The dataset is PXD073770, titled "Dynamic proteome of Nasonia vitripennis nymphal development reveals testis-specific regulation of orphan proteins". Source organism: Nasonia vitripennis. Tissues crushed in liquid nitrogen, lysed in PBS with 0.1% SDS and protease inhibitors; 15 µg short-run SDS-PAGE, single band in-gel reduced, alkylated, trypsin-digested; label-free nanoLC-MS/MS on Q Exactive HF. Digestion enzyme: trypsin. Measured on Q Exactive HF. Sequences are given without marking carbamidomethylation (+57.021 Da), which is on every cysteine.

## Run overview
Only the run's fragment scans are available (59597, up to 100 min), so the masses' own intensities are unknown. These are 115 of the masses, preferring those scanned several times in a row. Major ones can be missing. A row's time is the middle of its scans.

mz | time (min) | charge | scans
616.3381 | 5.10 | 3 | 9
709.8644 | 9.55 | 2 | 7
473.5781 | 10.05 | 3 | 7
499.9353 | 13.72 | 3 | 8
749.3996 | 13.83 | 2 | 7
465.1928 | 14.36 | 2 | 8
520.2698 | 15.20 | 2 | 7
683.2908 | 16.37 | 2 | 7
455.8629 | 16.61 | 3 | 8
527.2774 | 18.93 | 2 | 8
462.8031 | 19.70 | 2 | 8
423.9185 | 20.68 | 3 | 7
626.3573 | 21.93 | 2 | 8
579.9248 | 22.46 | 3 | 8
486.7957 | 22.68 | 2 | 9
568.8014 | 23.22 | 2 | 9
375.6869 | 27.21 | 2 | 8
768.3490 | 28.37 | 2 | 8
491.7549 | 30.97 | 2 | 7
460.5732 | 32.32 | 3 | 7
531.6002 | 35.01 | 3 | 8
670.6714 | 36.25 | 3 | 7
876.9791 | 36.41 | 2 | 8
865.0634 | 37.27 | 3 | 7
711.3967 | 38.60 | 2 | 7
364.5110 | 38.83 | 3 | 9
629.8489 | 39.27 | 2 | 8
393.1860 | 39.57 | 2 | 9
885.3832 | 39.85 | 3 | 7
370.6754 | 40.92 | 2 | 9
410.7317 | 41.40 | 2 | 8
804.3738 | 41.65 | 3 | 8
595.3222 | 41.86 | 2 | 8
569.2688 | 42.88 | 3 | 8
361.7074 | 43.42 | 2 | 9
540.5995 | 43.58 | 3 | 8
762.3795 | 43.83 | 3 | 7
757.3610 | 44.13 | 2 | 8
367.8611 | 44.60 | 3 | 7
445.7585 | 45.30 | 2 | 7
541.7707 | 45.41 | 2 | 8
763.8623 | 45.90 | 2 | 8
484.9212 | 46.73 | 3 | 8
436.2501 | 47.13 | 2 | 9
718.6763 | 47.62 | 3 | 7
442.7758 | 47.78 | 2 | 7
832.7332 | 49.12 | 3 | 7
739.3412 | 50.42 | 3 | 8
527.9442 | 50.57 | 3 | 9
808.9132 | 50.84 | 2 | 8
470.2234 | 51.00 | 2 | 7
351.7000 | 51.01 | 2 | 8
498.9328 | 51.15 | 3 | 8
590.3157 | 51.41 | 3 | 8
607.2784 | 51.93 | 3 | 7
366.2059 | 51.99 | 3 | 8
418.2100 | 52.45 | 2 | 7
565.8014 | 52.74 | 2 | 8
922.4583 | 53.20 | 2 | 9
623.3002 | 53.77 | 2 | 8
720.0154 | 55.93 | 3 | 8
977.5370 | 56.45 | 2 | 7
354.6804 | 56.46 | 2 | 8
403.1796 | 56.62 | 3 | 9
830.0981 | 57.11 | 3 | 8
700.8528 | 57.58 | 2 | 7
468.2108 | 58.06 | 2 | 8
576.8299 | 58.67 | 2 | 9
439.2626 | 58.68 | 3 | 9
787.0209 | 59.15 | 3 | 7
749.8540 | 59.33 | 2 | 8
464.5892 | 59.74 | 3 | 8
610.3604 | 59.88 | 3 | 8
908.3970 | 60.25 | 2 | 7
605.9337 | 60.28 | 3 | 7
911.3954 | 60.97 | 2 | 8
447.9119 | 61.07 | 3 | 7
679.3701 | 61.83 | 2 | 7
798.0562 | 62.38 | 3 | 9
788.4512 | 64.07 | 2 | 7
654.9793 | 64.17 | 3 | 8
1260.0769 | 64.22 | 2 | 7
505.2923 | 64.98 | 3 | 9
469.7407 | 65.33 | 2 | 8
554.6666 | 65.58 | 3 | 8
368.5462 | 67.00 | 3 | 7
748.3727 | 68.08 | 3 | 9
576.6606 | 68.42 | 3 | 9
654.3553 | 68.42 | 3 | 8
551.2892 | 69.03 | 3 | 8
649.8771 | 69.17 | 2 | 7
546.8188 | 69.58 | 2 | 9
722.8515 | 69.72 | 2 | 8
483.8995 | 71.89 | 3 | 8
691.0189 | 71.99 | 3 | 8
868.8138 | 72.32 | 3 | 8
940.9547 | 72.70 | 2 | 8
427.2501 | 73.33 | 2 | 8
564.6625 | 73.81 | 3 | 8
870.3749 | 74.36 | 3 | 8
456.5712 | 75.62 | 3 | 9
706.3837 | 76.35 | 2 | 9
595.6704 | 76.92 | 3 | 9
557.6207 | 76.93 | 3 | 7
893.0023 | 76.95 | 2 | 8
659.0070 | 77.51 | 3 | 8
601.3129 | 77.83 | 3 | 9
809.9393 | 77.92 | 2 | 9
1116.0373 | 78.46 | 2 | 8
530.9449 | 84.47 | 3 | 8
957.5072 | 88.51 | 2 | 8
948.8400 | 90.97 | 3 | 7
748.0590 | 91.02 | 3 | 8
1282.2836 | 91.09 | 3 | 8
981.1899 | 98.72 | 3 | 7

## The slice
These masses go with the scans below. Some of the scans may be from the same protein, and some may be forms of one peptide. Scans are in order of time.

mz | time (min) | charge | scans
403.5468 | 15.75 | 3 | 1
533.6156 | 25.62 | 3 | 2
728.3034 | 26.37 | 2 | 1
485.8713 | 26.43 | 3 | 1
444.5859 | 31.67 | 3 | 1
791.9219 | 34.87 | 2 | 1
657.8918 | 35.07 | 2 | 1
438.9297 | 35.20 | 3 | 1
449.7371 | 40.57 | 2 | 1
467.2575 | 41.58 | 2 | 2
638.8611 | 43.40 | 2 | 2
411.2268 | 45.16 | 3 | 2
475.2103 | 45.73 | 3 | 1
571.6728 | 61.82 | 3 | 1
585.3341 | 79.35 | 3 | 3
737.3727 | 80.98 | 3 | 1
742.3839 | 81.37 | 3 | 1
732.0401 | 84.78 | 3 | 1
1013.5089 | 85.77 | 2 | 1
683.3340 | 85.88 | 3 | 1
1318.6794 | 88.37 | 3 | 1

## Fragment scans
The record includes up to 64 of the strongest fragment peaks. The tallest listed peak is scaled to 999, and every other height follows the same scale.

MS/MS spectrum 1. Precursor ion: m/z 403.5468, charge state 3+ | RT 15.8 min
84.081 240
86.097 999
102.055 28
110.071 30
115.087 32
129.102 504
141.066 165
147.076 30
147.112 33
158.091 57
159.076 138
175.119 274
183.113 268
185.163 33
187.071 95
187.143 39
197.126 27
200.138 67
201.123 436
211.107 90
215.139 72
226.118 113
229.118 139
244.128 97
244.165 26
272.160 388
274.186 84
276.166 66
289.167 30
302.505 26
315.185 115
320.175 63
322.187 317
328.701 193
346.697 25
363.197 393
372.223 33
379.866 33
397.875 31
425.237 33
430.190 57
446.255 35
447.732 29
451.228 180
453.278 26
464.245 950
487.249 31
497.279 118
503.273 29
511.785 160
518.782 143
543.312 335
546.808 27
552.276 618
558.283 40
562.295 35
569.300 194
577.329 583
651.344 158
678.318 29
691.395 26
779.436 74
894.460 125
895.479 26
Peak assignments:
175.119  y1
322.187  y2
451.228  y3
226.118  y3²⁺
552.276  y4
651.344  y5
779.436  y6
894.460  y7
447.732  y7²⁺
511.785  y8²⁺
569.300  y9²⁺
379.866  y9³⁺
187.071  b2
430.190  b4
558.283  b5
158.091  y1-NH3
503.273  y8-NH3²⁺
320.175  b6-H2O²⁺
159.076  a2
397.875  prec-NH3³⁺
372.223  int(KDK)
487.249  int(DKDK)
84.081  immonium K-NH3
102.055  immonium E
Putative IDs:
  ADKDKVTEFR (99%)

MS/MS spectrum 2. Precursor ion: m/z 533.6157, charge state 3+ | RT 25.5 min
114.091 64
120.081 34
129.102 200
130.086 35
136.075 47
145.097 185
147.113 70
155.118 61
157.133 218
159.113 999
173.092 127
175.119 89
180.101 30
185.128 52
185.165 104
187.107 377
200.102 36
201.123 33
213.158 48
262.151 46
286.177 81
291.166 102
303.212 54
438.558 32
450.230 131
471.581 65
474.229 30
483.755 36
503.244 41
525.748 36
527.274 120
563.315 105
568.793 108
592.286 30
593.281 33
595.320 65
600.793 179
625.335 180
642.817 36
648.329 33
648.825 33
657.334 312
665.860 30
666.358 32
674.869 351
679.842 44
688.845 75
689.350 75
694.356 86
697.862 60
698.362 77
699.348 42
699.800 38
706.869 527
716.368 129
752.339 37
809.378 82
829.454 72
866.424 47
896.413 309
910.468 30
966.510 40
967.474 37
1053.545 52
Peak assignments:
147.113  y1
291.166  y3
503.244  y5
716.368  y7
829.454  y8
966.510  y9
483.755  y9²⁺
1053.545  y10
527.274  y10²⁺
600.793  y11²⁺
657.334  y12²⁺
438.558  y12³⁺
706.869  y13²⁺
471.581  y13³⁺
187.107  b2
286.177  b3
129.102  y1-H2O
130.086  y1-NH3
698.362  y7-H2O
699.348  y7-NH3
568.793  y11-CH4SO²⁺
625.335  y12-CH4SO²⁺
648.329  y12-H2O²⁺
648.825  y12-NH3²⁺
674.869  y13-CH4SO²⁺
697.862  y13-H2O²⁺
159.113  a2
185.165  int(VL-CO)
213.158  int(VL)
Putative IDs:
  SVVLM[Oxidation]SHLGRPDGSK (99%)

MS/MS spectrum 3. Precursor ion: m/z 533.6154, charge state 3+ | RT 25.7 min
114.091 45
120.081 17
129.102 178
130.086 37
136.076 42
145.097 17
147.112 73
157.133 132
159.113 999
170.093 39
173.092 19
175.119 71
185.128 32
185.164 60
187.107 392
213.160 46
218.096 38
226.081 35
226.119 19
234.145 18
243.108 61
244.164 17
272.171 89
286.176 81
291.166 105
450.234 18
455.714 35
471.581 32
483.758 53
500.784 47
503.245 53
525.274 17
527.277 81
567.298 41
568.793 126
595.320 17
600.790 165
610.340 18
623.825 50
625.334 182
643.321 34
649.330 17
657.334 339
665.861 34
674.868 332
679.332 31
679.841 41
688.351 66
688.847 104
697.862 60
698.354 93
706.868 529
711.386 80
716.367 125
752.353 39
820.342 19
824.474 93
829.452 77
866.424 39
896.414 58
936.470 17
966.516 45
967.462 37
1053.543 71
Same precursor as scan 2 and at about the same time. Shared peaks include scan 2's y9, y9²⁺, y10, y10²⁺, y11²⁺, y12²⁺, y13²⁺ and y13³⁺.
Peak assignments:
147.112  y1
234.145  y2
291.166  y3
503.245  y5
716.367  y7
829.452  y8
966.516  y9
483.758  y9²⁺
1053.543  y10
527.277  y10²⁺
600.790  y11²⁺
657.334  y12²⁺
706.868  y13²⁺
471.581  y13³⁺
187.107  b2
286.176  b3
129.102  y1-H2O
130.086  y1-NH3
698.354  y7-H2O
568.793  y11-CH4SO²⁺
625.334  y12-CH4SO²⁺
674.868  y13-CH4SO²⁺
697.862  y13-H2O²⁺
159.113  a2
185.164  int(VL-CO)
213.160  int(VL)
Putative IDs:
  SVVLM[Oxidation]SHLGRPDGSK (99%)

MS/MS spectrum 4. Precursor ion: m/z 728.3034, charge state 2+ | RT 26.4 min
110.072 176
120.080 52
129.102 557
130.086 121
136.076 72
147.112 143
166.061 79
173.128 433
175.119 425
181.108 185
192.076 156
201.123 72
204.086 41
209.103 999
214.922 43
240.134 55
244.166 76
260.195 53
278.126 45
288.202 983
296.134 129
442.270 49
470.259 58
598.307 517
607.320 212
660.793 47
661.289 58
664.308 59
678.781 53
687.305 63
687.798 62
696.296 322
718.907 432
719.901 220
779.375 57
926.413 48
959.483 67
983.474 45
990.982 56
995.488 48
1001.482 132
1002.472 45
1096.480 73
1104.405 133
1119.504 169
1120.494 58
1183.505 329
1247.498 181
Peak assignments:
175.119  y1
288.202  y2
607.320  y5
779.375  y7
926.413  y8
1247.498  y11
209.103  b2
296.134  b3
1183.505  y11-CH4SO
278.126  b3-H2O
1104.405  b11-CH4SO
181.108  a2
110.072  immonium H
120.080  immonium F
Putative IDs:
  AHSSM[Oxidation]M[Oxidation]GDGFDIR (99%)

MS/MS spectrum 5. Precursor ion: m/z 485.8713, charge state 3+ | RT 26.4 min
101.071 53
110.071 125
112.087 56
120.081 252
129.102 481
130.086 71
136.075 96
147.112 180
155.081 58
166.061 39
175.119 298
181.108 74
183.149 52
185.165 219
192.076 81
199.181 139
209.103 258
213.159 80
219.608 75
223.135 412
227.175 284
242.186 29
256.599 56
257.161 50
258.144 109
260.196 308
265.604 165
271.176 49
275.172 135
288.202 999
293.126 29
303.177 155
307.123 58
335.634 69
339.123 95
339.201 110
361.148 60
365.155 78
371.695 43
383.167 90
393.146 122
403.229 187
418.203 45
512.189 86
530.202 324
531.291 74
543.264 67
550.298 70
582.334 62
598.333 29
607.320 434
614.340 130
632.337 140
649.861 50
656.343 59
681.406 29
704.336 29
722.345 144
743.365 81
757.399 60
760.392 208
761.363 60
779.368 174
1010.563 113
Same neutral mass as scan 4, in a different charge state and at about the same time. Shared peaks include scan 4's b2, y1, y2, y5 and y7.
Peak assignments:
175.119  y1
288.202  y2
403.229  y3
550.298  y4
607.320  y5
722.345  y6
779.368  y7
209.103  b2
383.167  b4
530.202  b5
265.604  b5²⁺
339.123  b6²⁺
271.176  y2-NH3
704.336  y6-H2O
761.363  y7-H2O
365.155  b4-H2O
512.189  b5-H2O
256.599  b5-H2O²⁺
181.108  a2
110.071  immonium H
112.087  immonium R-NH3
120.081  immonium F
Putative IDs:
  AHSSM[Oxidation]M[Oxidation]GDGFDIR (99%)
Probably co-isolated: VIQTLDQR, charge 2, m/z 486.78; its peaks: b2 213.159, y2 303.177, y3 418.203, y4 531.291, y5 632.337, y6 760.392

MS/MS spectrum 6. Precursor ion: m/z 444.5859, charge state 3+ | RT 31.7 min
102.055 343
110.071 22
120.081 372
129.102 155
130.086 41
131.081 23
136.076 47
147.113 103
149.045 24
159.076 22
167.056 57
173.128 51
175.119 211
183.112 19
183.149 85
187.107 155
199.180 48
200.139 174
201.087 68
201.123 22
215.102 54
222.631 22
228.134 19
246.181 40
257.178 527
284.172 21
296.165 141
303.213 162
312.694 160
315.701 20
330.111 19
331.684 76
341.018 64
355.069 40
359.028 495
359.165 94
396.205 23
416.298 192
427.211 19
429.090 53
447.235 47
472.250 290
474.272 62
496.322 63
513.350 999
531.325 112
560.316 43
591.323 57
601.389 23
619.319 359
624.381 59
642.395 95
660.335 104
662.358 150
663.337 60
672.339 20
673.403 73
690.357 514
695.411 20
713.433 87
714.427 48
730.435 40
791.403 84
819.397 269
Peak assignments:
175.119  y1
303.213  y2
416.298  y3
513.350  y4
257.178  y4²⁺
642.395  y5
713.433  y6
359.165  b3
472.250  b4
619.319  b5
690.357  b6
819.397  b7
200.139  y3-NH3²⁺
496.322  y4-NH3
624.381  y5-H2O
312.694  y5-H2O²⁺
672.339  b6-H2O
591.323  a5
662.358  a6
791.403  a7
201.087  int(AE)
102.055  immonium E
120.081  immonium F
Putative IDs:
  SRDLFAEPIKR (99%)

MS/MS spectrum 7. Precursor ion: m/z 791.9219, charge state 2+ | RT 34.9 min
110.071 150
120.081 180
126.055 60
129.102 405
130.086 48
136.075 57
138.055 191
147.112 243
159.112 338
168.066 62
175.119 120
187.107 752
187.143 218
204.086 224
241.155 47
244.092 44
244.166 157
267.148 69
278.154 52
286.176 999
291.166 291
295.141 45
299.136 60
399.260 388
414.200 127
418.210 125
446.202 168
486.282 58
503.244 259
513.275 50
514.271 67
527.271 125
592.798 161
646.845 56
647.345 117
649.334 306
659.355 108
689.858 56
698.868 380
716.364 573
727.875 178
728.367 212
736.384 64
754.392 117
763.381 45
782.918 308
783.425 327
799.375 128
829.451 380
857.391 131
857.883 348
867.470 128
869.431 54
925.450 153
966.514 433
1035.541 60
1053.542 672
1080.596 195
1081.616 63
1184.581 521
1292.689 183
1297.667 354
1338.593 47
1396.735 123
Compared with scan 3, the neutral mass is about 16.00 Da lighter. The peaks in common include that scan's y1, y3, y5, y7, y8, y9, y10 and y10²⁺. Shifted by that mass, divided by the ion's charge: scan 3's y11²⁺ to 592.798, y12²⁺ to 649.334, y13²⁺ to 698.868.
Peak assignments:
147.112  y1
291.166  y3
503.244  y5
659.355  y6
716.364  y7
829.451  y8
966.514  y9
1053.542  y10
527.271  y10²⁺
1184.581  y11
592.798  y11²⁺
1297.667  y12
649.334  y12²⁺
1396.735  y13
698.868  y13²⁺
187.107  b2
286.176  b3
399.260  b4
754.392  b7
867.470  b8
1080.596  b10
1292.689  b12
646.845  b12²⁺
129.102  y1-H2O
130.086  y1-NH3
1035.541  y10-H2O
689.858  y13-H2O²⁺
736.384  b7-H2O
159.112  a2
782.918  prec-H2O²⁺
110.071  immonium H
783.425  prec-H2O²⁺ iso1
Putative IDs:
  SVVLMSHLGRPDGSK (99%)

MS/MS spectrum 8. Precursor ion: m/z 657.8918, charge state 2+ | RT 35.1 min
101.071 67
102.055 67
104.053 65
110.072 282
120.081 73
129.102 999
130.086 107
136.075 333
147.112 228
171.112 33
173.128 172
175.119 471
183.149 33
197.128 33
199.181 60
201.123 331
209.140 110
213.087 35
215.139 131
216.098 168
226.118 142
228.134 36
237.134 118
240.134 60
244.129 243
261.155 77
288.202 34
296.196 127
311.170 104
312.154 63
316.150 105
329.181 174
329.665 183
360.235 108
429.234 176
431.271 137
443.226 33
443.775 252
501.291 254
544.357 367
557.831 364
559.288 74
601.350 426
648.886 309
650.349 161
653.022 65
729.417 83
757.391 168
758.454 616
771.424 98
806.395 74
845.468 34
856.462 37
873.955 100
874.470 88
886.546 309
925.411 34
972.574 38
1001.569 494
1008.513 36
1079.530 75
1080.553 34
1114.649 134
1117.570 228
Peak assignments:
175.119  y1
360.235  y3
431.271  y4
544.357  y5
758.454  y7
886.546  y8
443.775  y8²⁺
1001.569  y9
501.291  y9²⁺
1114.649  y10
557.831  y10²⁺
601.350  y11²⁺
201.123  b2
429.234  b4
771.424  b7
296.196  b3-H2O
173.128  a2
648.886  prec-H2O²⁺
244.129  int(DK)
316.150  int(SID)
Putative IDs:
  LSIDKVDLAGKR (99%)

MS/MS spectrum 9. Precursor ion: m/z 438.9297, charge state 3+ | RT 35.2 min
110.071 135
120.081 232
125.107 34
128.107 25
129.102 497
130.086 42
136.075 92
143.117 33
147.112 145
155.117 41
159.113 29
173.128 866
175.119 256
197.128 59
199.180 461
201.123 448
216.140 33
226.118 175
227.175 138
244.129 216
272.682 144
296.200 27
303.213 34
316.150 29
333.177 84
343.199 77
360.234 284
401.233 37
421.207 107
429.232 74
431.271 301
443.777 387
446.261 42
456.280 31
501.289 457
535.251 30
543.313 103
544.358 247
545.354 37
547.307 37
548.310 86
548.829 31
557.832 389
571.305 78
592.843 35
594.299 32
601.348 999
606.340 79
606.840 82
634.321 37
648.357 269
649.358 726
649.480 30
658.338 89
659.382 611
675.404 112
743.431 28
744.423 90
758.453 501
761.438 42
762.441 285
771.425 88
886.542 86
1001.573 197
Same neutral mass as scan 8, in a different charge state and at about the same time. Shared peaks include scan 8's y5, y7, y8, y8²⁺, y9, y9²⁺, y10²⁺ and y11²⁺.
Peak assignments:
175.119  y1
303.213  y2
360.234  y3
431.271  y4
216.140  y4²⁺
544.358  y5
272.682  y5²⁺
659.382  y6
758.453  y7
886.542  y8
443.777  y8²⁺
1001.573  y9
501.289  y9²⁺
557.832  y10²⁺
601.348  y11²⁺
401.233  y11³⁺
201.123  b2
429.232  b4
771.425  b7
548.829  y10-H2O²⁺
296.200  b3-H2O
173.128  a2
743.431  a7
244.129  int(DK)
316.150  int(SID)
343.199  int(DKV)
456.280  int(IDKV)
Putative IDs:
  LSIDKVDLAGKR (99%)
Probably co-isolated: ILTTLGEK, charge 2, m/z 437.76; its peaks: y1 147.112, b2 227.175, y3 333.177, y4 446.261, y5 547.307, y6 648.357, y7 761.438

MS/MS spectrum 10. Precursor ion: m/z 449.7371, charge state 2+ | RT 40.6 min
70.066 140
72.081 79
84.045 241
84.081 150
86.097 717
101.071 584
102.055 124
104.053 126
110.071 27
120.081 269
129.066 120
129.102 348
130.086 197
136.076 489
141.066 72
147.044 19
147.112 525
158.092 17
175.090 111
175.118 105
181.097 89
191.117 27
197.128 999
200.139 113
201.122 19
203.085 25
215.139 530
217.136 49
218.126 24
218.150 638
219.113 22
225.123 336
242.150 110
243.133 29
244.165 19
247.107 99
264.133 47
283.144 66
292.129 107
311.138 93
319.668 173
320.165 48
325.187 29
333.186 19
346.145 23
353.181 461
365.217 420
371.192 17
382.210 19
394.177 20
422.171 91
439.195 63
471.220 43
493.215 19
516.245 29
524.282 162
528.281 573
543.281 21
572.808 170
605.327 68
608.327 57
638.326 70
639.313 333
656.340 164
Peak assignments:
147.112  y1
218.150  y2
365.217  y3
528.281  y4
656.340  y5
243.133  b2
371.192  b3
129.102  y1-H2O
130.086  y1-NH3
200.139  y2-H2O
201.122  y2-NH3
639.313  y5-NH3
225.123  b2-H2O
353.181  b3-H2O
516.245  b4-H2O
102.055  a1
215.139  a2
191.117  int(FA-CO)
219.113  int(FA)
242.150  int(LQ)
264.133  int(QY-CO)
283.144  int(YF-CO)
292.129  int(QY)
311.138  int(YF)
439.195  int(QYF)
84.045  immonium E-H2O
84.081  immonium K-NH3
86.097  immonium L/I
101.071  immonium Q
120.081  immonium F
136.076  immonium Y
Putative IDs:
  ELQYFAK (99%)

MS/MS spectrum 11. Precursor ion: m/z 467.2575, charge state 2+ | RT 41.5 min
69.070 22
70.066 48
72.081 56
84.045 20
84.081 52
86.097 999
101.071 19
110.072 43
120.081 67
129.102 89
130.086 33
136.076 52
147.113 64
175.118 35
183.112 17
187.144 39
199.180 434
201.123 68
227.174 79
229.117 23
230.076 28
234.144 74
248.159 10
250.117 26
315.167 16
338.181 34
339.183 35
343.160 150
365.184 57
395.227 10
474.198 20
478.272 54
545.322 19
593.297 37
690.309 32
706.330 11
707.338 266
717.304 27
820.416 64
Peak assignments:
147.113  y1
234.144  y2
365.184  y3
478.272  y4
593.297  y5
707.338  y6
820.416  y7
227.174  b2
129.102  y1-H2O
130.086  y1-NH3
690.309  y6-NH3
199.180  a2
201.123  int(DL-CO)
229.117  int(DL)
230.076  int(ND)
343.160  int(IND)
474.198  int(NDLM)
84.081  immonium K-NH3
86.097  immonium L/I
Putative IDs:
  IINDLMSK (99%)

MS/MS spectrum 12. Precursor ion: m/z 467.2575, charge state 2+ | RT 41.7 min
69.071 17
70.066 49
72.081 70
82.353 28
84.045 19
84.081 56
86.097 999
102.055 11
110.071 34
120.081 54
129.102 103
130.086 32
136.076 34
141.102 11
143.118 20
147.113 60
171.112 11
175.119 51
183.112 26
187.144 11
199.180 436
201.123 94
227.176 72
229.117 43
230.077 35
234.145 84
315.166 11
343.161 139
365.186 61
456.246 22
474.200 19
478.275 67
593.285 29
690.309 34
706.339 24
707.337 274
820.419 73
Same precursor as scan 11 and at about the same time. Shared peaks include that scan's b2, y1, y2, y3, y4, y6 and y7.
Peak assignments:
147.113  y1
234.145  y2
365.186  y3
478.275  y4
707.337  y6
820.419  y7
227.176  b2
456.246  b4
129.102  y1-H2O
130.086  y1-NH3
690.309  y6-NH3
199.180  a2
201.123  int(DL-CO)
229.117  int(DL)
230.077  int(ND)
343.161  int(IND)
474.200  int(NDLM)
84.081  immonium K-NH3
86.097  immonium L/I
Putative IDs:
  IINDLMSK (99%)

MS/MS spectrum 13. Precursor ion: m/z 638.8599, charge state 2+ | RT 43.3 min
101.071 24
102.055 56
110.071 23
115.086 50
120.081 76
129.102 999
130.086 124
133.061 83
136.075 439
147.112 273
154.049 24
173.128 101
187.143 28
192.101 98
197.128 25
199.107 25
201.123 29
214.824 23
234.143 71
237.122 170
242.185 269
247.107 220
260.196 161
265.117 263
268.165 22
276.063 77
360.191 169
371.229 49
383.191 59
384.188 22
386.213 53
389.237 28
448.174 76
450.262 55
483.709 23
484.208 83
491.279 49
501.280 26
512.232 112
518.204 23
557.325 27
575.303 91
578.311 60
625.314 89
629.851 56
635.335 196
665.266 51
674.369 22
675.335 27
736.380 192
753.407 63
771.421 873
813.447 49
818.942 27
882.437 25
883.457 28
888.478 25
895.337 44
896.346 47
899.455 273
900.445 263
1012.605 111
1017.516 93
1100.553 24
Peak assignments:
147.112  y1
260.196  y2
389.237  y3
575.303  y5
674.369  y6
771.421  y7
386.213  y7²⁺
450.262  y8²⁺
1012.605  y9
557.325  y10²⁺
265.117  b2
888.478  b8
1017.516  b9
129.102  y1-H2O
130.086  y1-NH3
242.185  y2-H2O
371.229  y3-H2O
753.407  y7-H2O
247.107  b2-H2O
360.191  b3-H2O
237.122  a2
629.851  prec-H2O²⁺
197.128  int(PV)
268.165  int(PVA)
383.191  int(PVAD)
512.232  int(PVADE)
625.314  int(PVADEL)
102.055  immonium E
136.075  immonium Y
Putative IDs:
  YTLKPVADELK (99%)

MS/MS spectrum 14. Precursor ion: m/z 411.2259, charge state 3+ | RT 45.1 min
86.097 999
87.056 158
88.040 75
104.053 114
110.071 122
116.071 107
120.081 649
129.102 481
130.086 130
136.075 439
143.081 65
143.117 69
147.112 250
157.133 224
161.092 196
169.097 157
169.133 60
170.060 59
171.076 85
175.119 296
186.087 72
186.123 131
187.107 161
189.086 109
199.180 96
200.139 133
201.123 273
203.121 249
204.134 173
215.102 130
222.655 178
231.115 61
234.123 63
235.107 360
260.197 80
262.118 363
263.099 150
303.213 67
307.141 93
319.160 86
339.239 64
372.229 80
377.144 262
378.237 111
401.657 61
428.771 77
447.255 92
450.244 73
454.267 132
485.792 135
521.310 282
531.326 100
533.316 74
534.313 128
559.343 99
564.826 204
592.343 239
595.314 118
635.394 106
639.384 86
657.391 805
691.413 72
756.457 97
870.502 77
Peak assignments:
147.112  y1
204.134  y2
319.160  y3
447.255  y4
657.391  y6
756.457  y7
870.502  y8
215.102  b2
129.102  y1-H2O
130.086  y1-NH3
186.123  y2-H2O
639.384  y6-H2O
187.107  a2
339.239  int(PLK)
377.144  int(DFN)
454.267  int(PLKD)
86.097  immonium L/I
87.056  immonium N
88.040  immonium D
120.081  immonium F
Putative IDs:
  VDFNVPLKDGK (99%)

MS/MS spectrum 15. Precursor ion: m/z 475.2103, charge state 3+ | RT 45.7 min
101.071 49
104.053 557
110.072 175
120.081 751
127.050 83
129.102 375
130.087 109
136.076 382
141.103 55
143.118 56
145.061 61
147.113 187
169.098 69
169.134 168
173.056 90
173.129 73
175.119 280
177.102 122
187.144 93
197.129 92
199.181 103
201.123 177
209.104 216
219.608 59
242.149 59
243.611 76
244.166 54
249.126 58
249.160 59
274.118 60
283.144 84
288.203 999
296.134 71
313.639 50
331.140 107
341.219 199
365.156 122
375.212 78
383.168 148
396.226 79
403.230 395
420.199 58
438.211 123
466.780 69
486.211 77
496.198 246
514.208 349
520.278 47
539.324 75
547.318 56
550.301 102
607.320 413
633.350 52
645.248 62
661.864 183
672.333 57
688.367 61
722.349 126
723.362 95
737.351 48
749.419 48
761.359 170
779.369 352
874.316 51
Relative to scan 5, the neutral mass is about 31.98 Da lighter. Shared peaks include scan 5's b4, y1, y2, y3, y4, y5, y6 and y7.
Peak assignments:
175.119  y1
288.203  y2
403.230  y3
550.301  y4
607.320  y5
722.349  y6
779.369  y7
209.104  b2
296.134  b3
383.168  b4
514.208  b5
645.248  b6
874.316  b9
761.359  y7-H2O
365.156  b4-H2O
496.198  b5-H2O
486.211  a5
145.061  int(GD-CO)
173.056  int(GD)
104.053  immonium M
110.072  immonium H
120.081  immonium F
Putative IDs:
  AHSSMMGDGFDIR (99%)

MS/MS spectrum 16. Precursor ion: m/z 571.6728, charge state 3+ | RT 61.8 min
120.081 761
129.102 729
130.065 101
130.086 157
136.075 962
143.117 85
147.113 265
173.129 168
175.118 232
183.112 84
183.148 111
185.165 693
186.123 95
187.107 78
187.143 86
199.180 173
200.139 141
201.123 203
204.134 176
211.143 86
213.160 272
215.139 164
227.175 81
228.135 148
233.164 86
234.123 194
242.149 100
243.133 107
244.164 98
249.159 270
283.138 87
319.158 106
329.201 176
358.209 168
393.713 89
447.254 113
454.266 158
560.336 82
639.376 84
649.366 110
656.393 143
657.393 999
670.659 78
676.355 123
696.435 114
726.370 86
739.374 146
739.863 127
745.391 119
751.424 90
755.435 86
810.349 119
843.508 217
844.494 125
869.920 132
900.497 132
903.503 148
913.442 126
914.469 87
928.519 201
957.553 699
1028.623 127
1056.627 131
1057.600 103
Relative to scan 14, this peptide measures about 481.34 Da heavier. Shared peaks include that scan's y1, y2, y3, y4 and y6. Moved by the same mass: that scan's b2 to 696.435 (b6 here).
Peak assignments:
147.113  y1
204.134  y2
319.158  y3
447.254  y4
560.336  y5
657.393  y6
329.201  y6²⁺
213.160  b2
696.435  b6
843.508  b7
957.553  b8
1056.627  b9
755.435  b13²⁺
129.102  y1-H2O
130.086  y1-NH3
186.123  y2-H2O
187.107  y2-NH3
639.376  y6-H2O
233.164  b4-NH3²⁺
185.165  a2
1028.623  a9
183.148  int(PL-CO)
199.180  int(LI-CO)
211.143  int(PL)
227.175  int(LI)
454.266  int(PLKD)
120.081  immonium F
Putative IDs:
  VLIRVDFNVPLKDGK (99%)

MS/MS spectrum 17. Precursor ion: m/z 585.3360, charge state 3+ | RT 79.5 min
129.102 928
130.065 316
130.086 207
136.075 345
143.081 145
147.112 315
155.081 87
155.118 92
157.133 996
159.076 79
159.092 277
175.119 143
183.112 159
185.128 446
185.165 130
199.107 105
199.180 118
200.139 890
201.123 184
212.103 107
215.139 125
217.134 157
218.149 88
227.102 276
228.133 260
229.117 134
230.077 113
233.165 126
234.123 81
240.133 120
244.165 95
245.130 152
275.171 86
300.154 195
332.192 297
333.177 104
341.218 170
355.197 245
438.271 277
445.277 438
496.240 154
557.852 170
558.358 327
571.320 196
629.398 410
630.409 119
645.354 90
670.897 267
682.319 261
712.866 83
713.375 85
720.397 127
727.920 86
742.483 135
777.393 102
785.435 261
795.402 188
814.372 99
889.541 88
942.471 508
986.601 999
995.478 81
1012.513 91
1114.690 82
Peak assignments:
147.112  y1
218.149  y2
275.171  y3
332.192  y4
445.277  y5
558.358  y6
629.398  y7
742.483  y8
889.541  y9
986.601  y10
1114.690  y11
557.852  y11²⁺
670.897  y13²⁺
727.920  y14²⁺
785.435  y15²⁺
185.128  b2
300.154  b3
1012.513  b9
129.102  y1-H2O
130.086  y1-NH3
200.139  y2-H2O
201.123  y2-NH3
995.478  b9-NH3
157.133  a2
199.107  int(PE-CO)
212.103  int(NP)
217.134  int(PF-CO)
227.102  int(PE)
228.133  int(LGG)
229.117  int(LD)
230.077  int(DN)
245.130  int(PF)
341.218  int(ILGG)
355.197  int(PEK)
Putative IDs:
  ALDNPEKPFLAILGGAK (99%)

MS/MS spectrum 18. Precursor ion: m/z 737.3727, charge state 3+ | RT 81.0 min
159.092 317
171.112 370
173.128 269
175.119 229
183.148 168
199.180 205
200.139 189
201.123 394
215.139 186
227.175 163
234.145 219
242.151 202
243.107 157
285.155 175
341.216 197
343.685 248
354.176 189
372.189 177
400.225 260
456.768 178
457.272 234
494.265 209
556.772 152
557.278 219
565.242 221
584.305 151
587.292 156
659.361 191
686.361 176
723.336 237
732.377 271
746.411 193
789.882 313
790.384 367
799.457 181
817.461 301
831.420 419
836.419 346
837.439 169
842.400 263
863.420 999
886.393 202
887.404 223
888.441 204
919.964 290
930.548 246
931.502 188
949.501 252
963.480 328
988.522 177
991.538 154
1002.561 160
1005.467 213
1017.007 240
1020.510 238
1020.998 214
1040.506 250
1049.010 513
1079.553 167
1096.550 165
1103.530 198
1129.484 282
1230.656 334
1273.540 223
Peak assignments:
234.145  y2
494.265  y4
723.336  y6
836.419  y7
949.501  y8
732.377  y13²⁺
789.882  y14²⁺
863.420  y15²⁺
919.964  y16²⁺
963.480  y17²⁺
1020.510  y18²⁺
1049.010  y19²⁺
171.112  b2
285.155  b3
372.189  b4
1005.467  b9
931.502  y8-H2O
831.420  y15-CH4SO²⁺
1017.007  y19-CH4SO²⁺
1040.506  y19-NH3²⁺
354.176  b4-H2O
341.216  int(IIN)
790.384  y14²⁺ iso1
Putative IDs:
  IGNSLFDEEGAKIINDLM[Oxidation]SK (99%)

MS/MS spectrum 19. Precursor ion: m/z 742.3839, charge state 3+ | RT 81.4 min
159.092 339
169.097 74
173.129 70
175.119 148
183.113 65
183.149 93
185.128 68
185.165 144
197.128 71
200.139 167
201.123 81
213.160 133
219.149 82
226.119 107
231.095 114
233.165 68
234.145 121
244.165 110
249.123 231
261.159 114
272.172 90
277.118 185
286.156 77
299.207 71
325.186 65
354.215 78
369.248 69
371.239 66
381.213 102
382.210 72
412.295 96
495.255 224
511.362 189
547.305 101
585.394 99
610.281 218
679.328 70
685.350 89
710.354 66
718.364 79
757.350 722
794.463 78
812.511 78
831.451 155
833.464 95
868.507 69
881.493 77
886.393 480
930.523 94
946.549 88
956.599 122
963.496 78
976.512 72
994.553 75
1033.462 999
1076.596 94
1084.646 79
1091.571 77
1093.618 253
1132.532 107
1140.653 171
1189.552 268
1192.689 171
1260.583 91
Peak assignments:
234.145  y2
381.213  y3
495.255  y4
610.281  y5
757.350  y6
886.393  y7
1033.462  y8
1132.532  y9
1189.552  y10
1260.583  y11
679.328  y12²⁺
200.139  b2
299.207  b3
412.295  b4
511.362  b5
868.507  b8
1093.618  b11
547.305  b11²⁺
1192.689  b12
183.113  b2-NH3
794.463  b7-NH3
1076.596  b11-NH3
169.097  int(PA)
185.165  int(VI-CO)
213.160  int(VI)
226.119  int(GPA)
249.123  int(FE-CO)
277.118  int(FE)
286.156  int(VW)
325.186  int(PAGV)
159.092  immonium W
Putative IDs:
  AKVIVWNGPAGVFEFDNFSK (99%)

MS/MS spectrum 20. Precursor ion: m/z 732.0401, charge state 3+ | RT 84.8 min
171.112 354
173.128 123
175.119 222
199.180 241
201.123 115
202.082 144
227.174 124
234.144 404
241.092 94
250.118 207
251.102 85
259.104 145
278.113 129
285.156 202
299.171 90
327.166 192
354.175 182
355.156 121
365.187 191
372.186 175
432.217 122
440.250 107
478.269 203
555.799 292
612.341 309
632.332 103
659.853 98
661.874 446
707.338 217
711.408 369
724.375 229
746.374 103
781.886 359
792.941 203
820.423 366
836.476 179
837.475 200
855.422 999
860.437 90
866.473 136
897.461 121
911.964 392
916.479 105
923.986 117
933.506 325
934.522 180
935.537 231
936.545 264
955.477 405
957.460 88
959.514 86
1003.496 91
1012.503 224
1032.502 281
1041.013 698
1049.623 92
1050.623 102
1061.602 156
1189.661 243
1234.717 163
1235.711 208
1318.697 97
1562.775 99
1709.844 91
Relative to scan 18, this peptide measures about 16.00 Da lighter. The peaks in common include scan 18's b2, b3, b4 and y2. Moved by the same mass, divided by the ion's charge: scan 18's y4 to 478.269, y6 to 707.338, y7 to 820.423, y8 to 933.506, y13²⁺ to 724.375.
Peak assignments:
234.144  y2
365.187  y3
478.269  y4
707.338  y6
354.175  y6²⁺
820.423  y7
933.506  y8
1061.602  y9
1189.661  y11
1318.697  y12
659.853  y12²⁺
724.375  y13²⁺
1562.775  y14
781.886  y14²⁺
1709.844  y15
855.422  y15²⁺
911.964  y16²⁺
955.477  y17²⁺
1012.503  y18²⁺
1041.013  y19²⁺
171.112  b2
285.156  b3
372.186  b4
632.332  b6
916.479  y8-NH3
1003.496  y18-H2O²⁺
1032.502  y19-NH3²⁺
355.156  b4-NH3
173.128  int(SL-CO)
199.180  int(II-CO)
201.123  int(SL)
202.082  int(NS)
227.174  int(II)
241.092  int(GNS-H2O)
259.104  int(GNS)
Putative IDs:
  IGNSLFDEEGAKIINDLMSK (99%)

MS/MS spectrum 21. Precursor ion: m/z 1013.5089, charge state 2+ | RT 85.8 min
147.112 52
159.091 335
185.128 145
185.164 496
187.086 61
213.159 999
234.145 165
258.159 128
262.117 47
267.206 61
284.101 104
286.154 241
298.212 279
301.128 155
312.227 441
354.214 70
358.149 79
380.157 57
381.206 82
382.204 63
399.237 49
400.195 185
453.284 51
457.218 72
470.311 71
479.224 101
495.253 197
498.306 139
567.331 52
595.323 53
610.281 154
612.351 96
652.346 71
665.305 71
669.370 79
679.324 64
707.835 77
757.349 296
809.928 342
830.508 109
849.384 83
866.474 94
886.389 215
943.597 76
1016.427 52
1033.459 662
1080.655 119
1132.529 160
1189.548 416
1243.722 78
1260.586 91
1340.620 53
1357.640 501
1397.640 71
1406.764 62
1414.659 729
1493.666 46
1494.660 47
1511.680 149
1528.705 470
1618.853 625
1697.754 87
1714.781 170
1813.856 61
Against scan 19, this peptide measures about 199.13 Da lighter. Shared peaks include scan 19's y5, y6, y7, y8, y9, y10, y11 and y12²⁺. Moved by the same mass: scan 19's b5 to 312.227 (b3 here), b8 to 669.370 (b6 here).
Peak assignments:
147.112  y1
234.145  y2
495.253  y4
610.281  y5
757.349  y6
886.389  y7
1033.459  y8
1132.529  y9
1189.548  y10
1260.586  y11
1357.640  y12
679.324  y12²⁺
1414.659  y13
707.835  y13²⁺
1528.705  y14
1714.781  y15
1813.856  y16
213.159  b2
312.227  b3
498.306  b4
612.351  b5
669.370  b6
1016.427  y8-NH3
1340.620  y12-NH3
1397.640  y13-NH3
1511.680  y14-NH3
1697.754  y15-NH3
849.384  y15-NH3²⁺
595.323  b5-NH3
652.346  b6-NH3
185.164  a2
470.311  a4
258.159  int(VW-CO)
262.117  int(NF)
286.154  int(VW)
301.128  int(WN)
358.149  int(WNG)
399.237  int(IVW)
400.195  int(VWN)
457.218  int(VWNG)
159.091  immonium W
Putative IDs:
  VIVWNGPAGVFEFDNFSK (99%)

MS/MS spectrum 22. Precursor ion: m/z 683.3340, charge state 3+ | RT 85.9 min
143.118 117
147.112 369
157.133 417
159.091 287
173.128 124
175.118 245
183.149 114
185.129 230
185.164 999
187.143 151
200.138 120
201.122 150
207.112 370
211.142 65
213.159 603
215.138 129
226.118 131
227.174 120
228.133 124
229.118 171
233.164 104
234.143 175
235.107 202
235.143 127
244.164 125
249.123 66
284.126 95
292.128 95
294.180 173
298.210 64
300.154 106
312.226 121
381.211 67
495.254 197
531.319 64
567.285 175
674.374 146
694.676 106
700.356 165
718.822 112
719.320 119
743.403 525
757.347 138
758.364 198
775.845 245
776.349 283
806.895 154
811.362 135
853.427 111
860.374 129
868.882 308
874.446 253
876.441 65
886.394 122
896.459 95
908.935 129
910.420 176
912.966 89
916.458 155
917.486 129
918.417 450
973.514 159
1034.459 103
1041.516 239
Peak assignments: -
Putative IDs: none found

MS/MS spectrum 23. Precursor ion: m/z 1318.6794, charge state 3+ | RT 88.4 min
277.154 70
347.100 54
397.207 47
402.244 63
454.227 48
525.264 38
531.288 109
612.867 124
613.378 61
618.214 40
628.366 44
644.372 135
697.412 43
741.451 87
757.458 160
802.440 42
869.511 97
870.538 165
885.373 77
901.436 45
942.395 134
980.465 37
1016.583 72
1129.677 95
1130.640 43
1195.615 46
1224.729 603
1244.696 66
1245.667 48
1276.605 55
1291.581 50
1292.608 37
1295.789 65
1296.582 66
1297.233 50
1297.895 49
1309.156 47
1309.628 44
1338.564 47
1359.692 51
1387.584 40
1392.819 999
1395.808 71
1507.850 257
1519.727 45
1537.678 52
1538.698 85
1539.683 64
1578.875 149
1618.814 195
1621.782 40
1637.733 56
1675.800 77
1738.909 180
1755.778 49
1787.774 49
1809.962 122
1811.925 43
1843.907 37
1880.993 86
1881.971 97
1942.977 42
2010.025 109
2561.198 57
Peak assignments:
402.244  y3
531.288  y4
644.372  y5
757.458  y6
870.538  y7
1224.729  y11
612.867  y11²⁺
1295.789  y12
1392.819  y13
1507.850  y14
1578.875  y15
1738.909  y16
1809.962  y17
1880.993  y18
2010.025  y19
628.366  b6
741.451  b7
869.511  b8
1016.583  b9
1129.677  b10
1244.696  b11
1359.692  b12
1519.727  b13
1618.814  b14
1843.907  b17
1942.977  b18
347.100  int(CAD)
397.207  int(PAVE)
Putative IDs:
  TLLGKDIQFLDDCVGPAVEAACADPAPGSIILLENLR isolated at M+2 (99%)

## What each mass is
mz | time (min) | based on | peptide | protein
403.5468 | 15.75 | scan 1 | ADKDKVTEFR | Phosphoglycerate kinase (A0A7M7LML8)
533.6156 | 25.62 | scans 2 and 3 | SVVLM[Oxidation]SHLGRPDGSK | Phosphoglycerate kinase (A0A7M7LML8)
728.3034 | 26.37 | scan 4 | AHSSM[Oxidation]M[Oxidation]GDGFDIR | Phosphoglycerate kinase (A0A7M7LML8)
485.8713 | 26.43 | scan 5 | AHSSM[Oxidation]M[Oxidation]GDGFDIR | Phosphoglycerate kinase (A0A7M7LML8)
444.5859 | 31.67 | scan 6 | SRDLFAEPIKR | Phosphoglycerate kinase (A0A7M7LML8)
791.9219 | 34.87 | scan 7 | SVVLMSHLGRPDGSK | Phosphoglycerate kinase (A0A7M7LML8)
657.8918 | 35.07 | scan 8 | LSIDKVDLAGKR | Phosphoglycerate kinase (A0A7M7LML8)
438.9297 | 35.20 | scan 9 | LSIDKVDLAGKR | Phosphoglycerate kinase (A0A7M7LML8)
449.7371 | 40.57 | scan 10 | ELQYFAK | Phosphoglycerate kinase (A0A7M7LML8)
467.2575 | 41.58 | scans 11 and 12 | IINDLMSK | Phosphoglycerate kinase (A0A7M7LML8)
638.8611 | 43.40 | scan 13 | YTLKPVADELK | Phosphoglycerate kinase (A0A7M7LML8)
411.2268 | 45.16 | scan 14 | VDFNVPLKDGK | Phosphoglycerate kinase (A0A7M7LML8)
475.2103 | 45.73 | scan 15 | AHSSMMGDGFDIR | Phosphoglycerate kinase (A0A7M7LML8)
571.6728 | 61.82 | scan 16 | VLIRVDFNVPLKDGK | Phosphoglycerate kinase (A0A7M7LML8)
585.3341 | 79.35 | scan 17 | ALDNPEKPFLAILGGAK | Phosphoglycerate kinase (A0A7M7LML8)
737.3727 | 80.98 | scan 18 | IGNSLFDEEGAKIINDLM[Oxidation]SK | Phosphoglycerate kinase (A0A7M7LML8)
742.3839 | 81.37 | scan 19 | AKVIVWNGPAGVFEFDNFSK | Phosphoglycerate kinase (A0A7M7LML8)
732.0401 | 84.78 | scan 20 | IGNSLFDEEGAKIINDLMSK | Phosphoglycerate kinase (A0A7M7LML8)
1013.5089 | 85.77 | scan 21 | VIVWNGPAGVFEFDNFSK | Phosphoglycerate kinase (A0A7M7LML8)
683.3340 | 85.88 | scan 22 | unknown | -
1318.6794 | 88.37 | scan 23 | TLLGKDIQFLDDCVGPAVEAACADPAPGSIILLENLR isolated at M+2 | Phosphoglycerate kinase (A0A7M7LML8)

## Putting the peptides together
- Scans 1, 2, 3, 4, 5, 6, 7, 8, 9, 10, 11, 12, 13, 14, 15, 16, 17, 18, 19, 20, 21 and 23: 15 peptides of Phosphoglycerate kinase (A0A7M7LML8). These scans cover residues 59-85, 109-123, 127-174, 193-202, 223-235, 244-267, 304-323 and 371-401 of its 468 residues.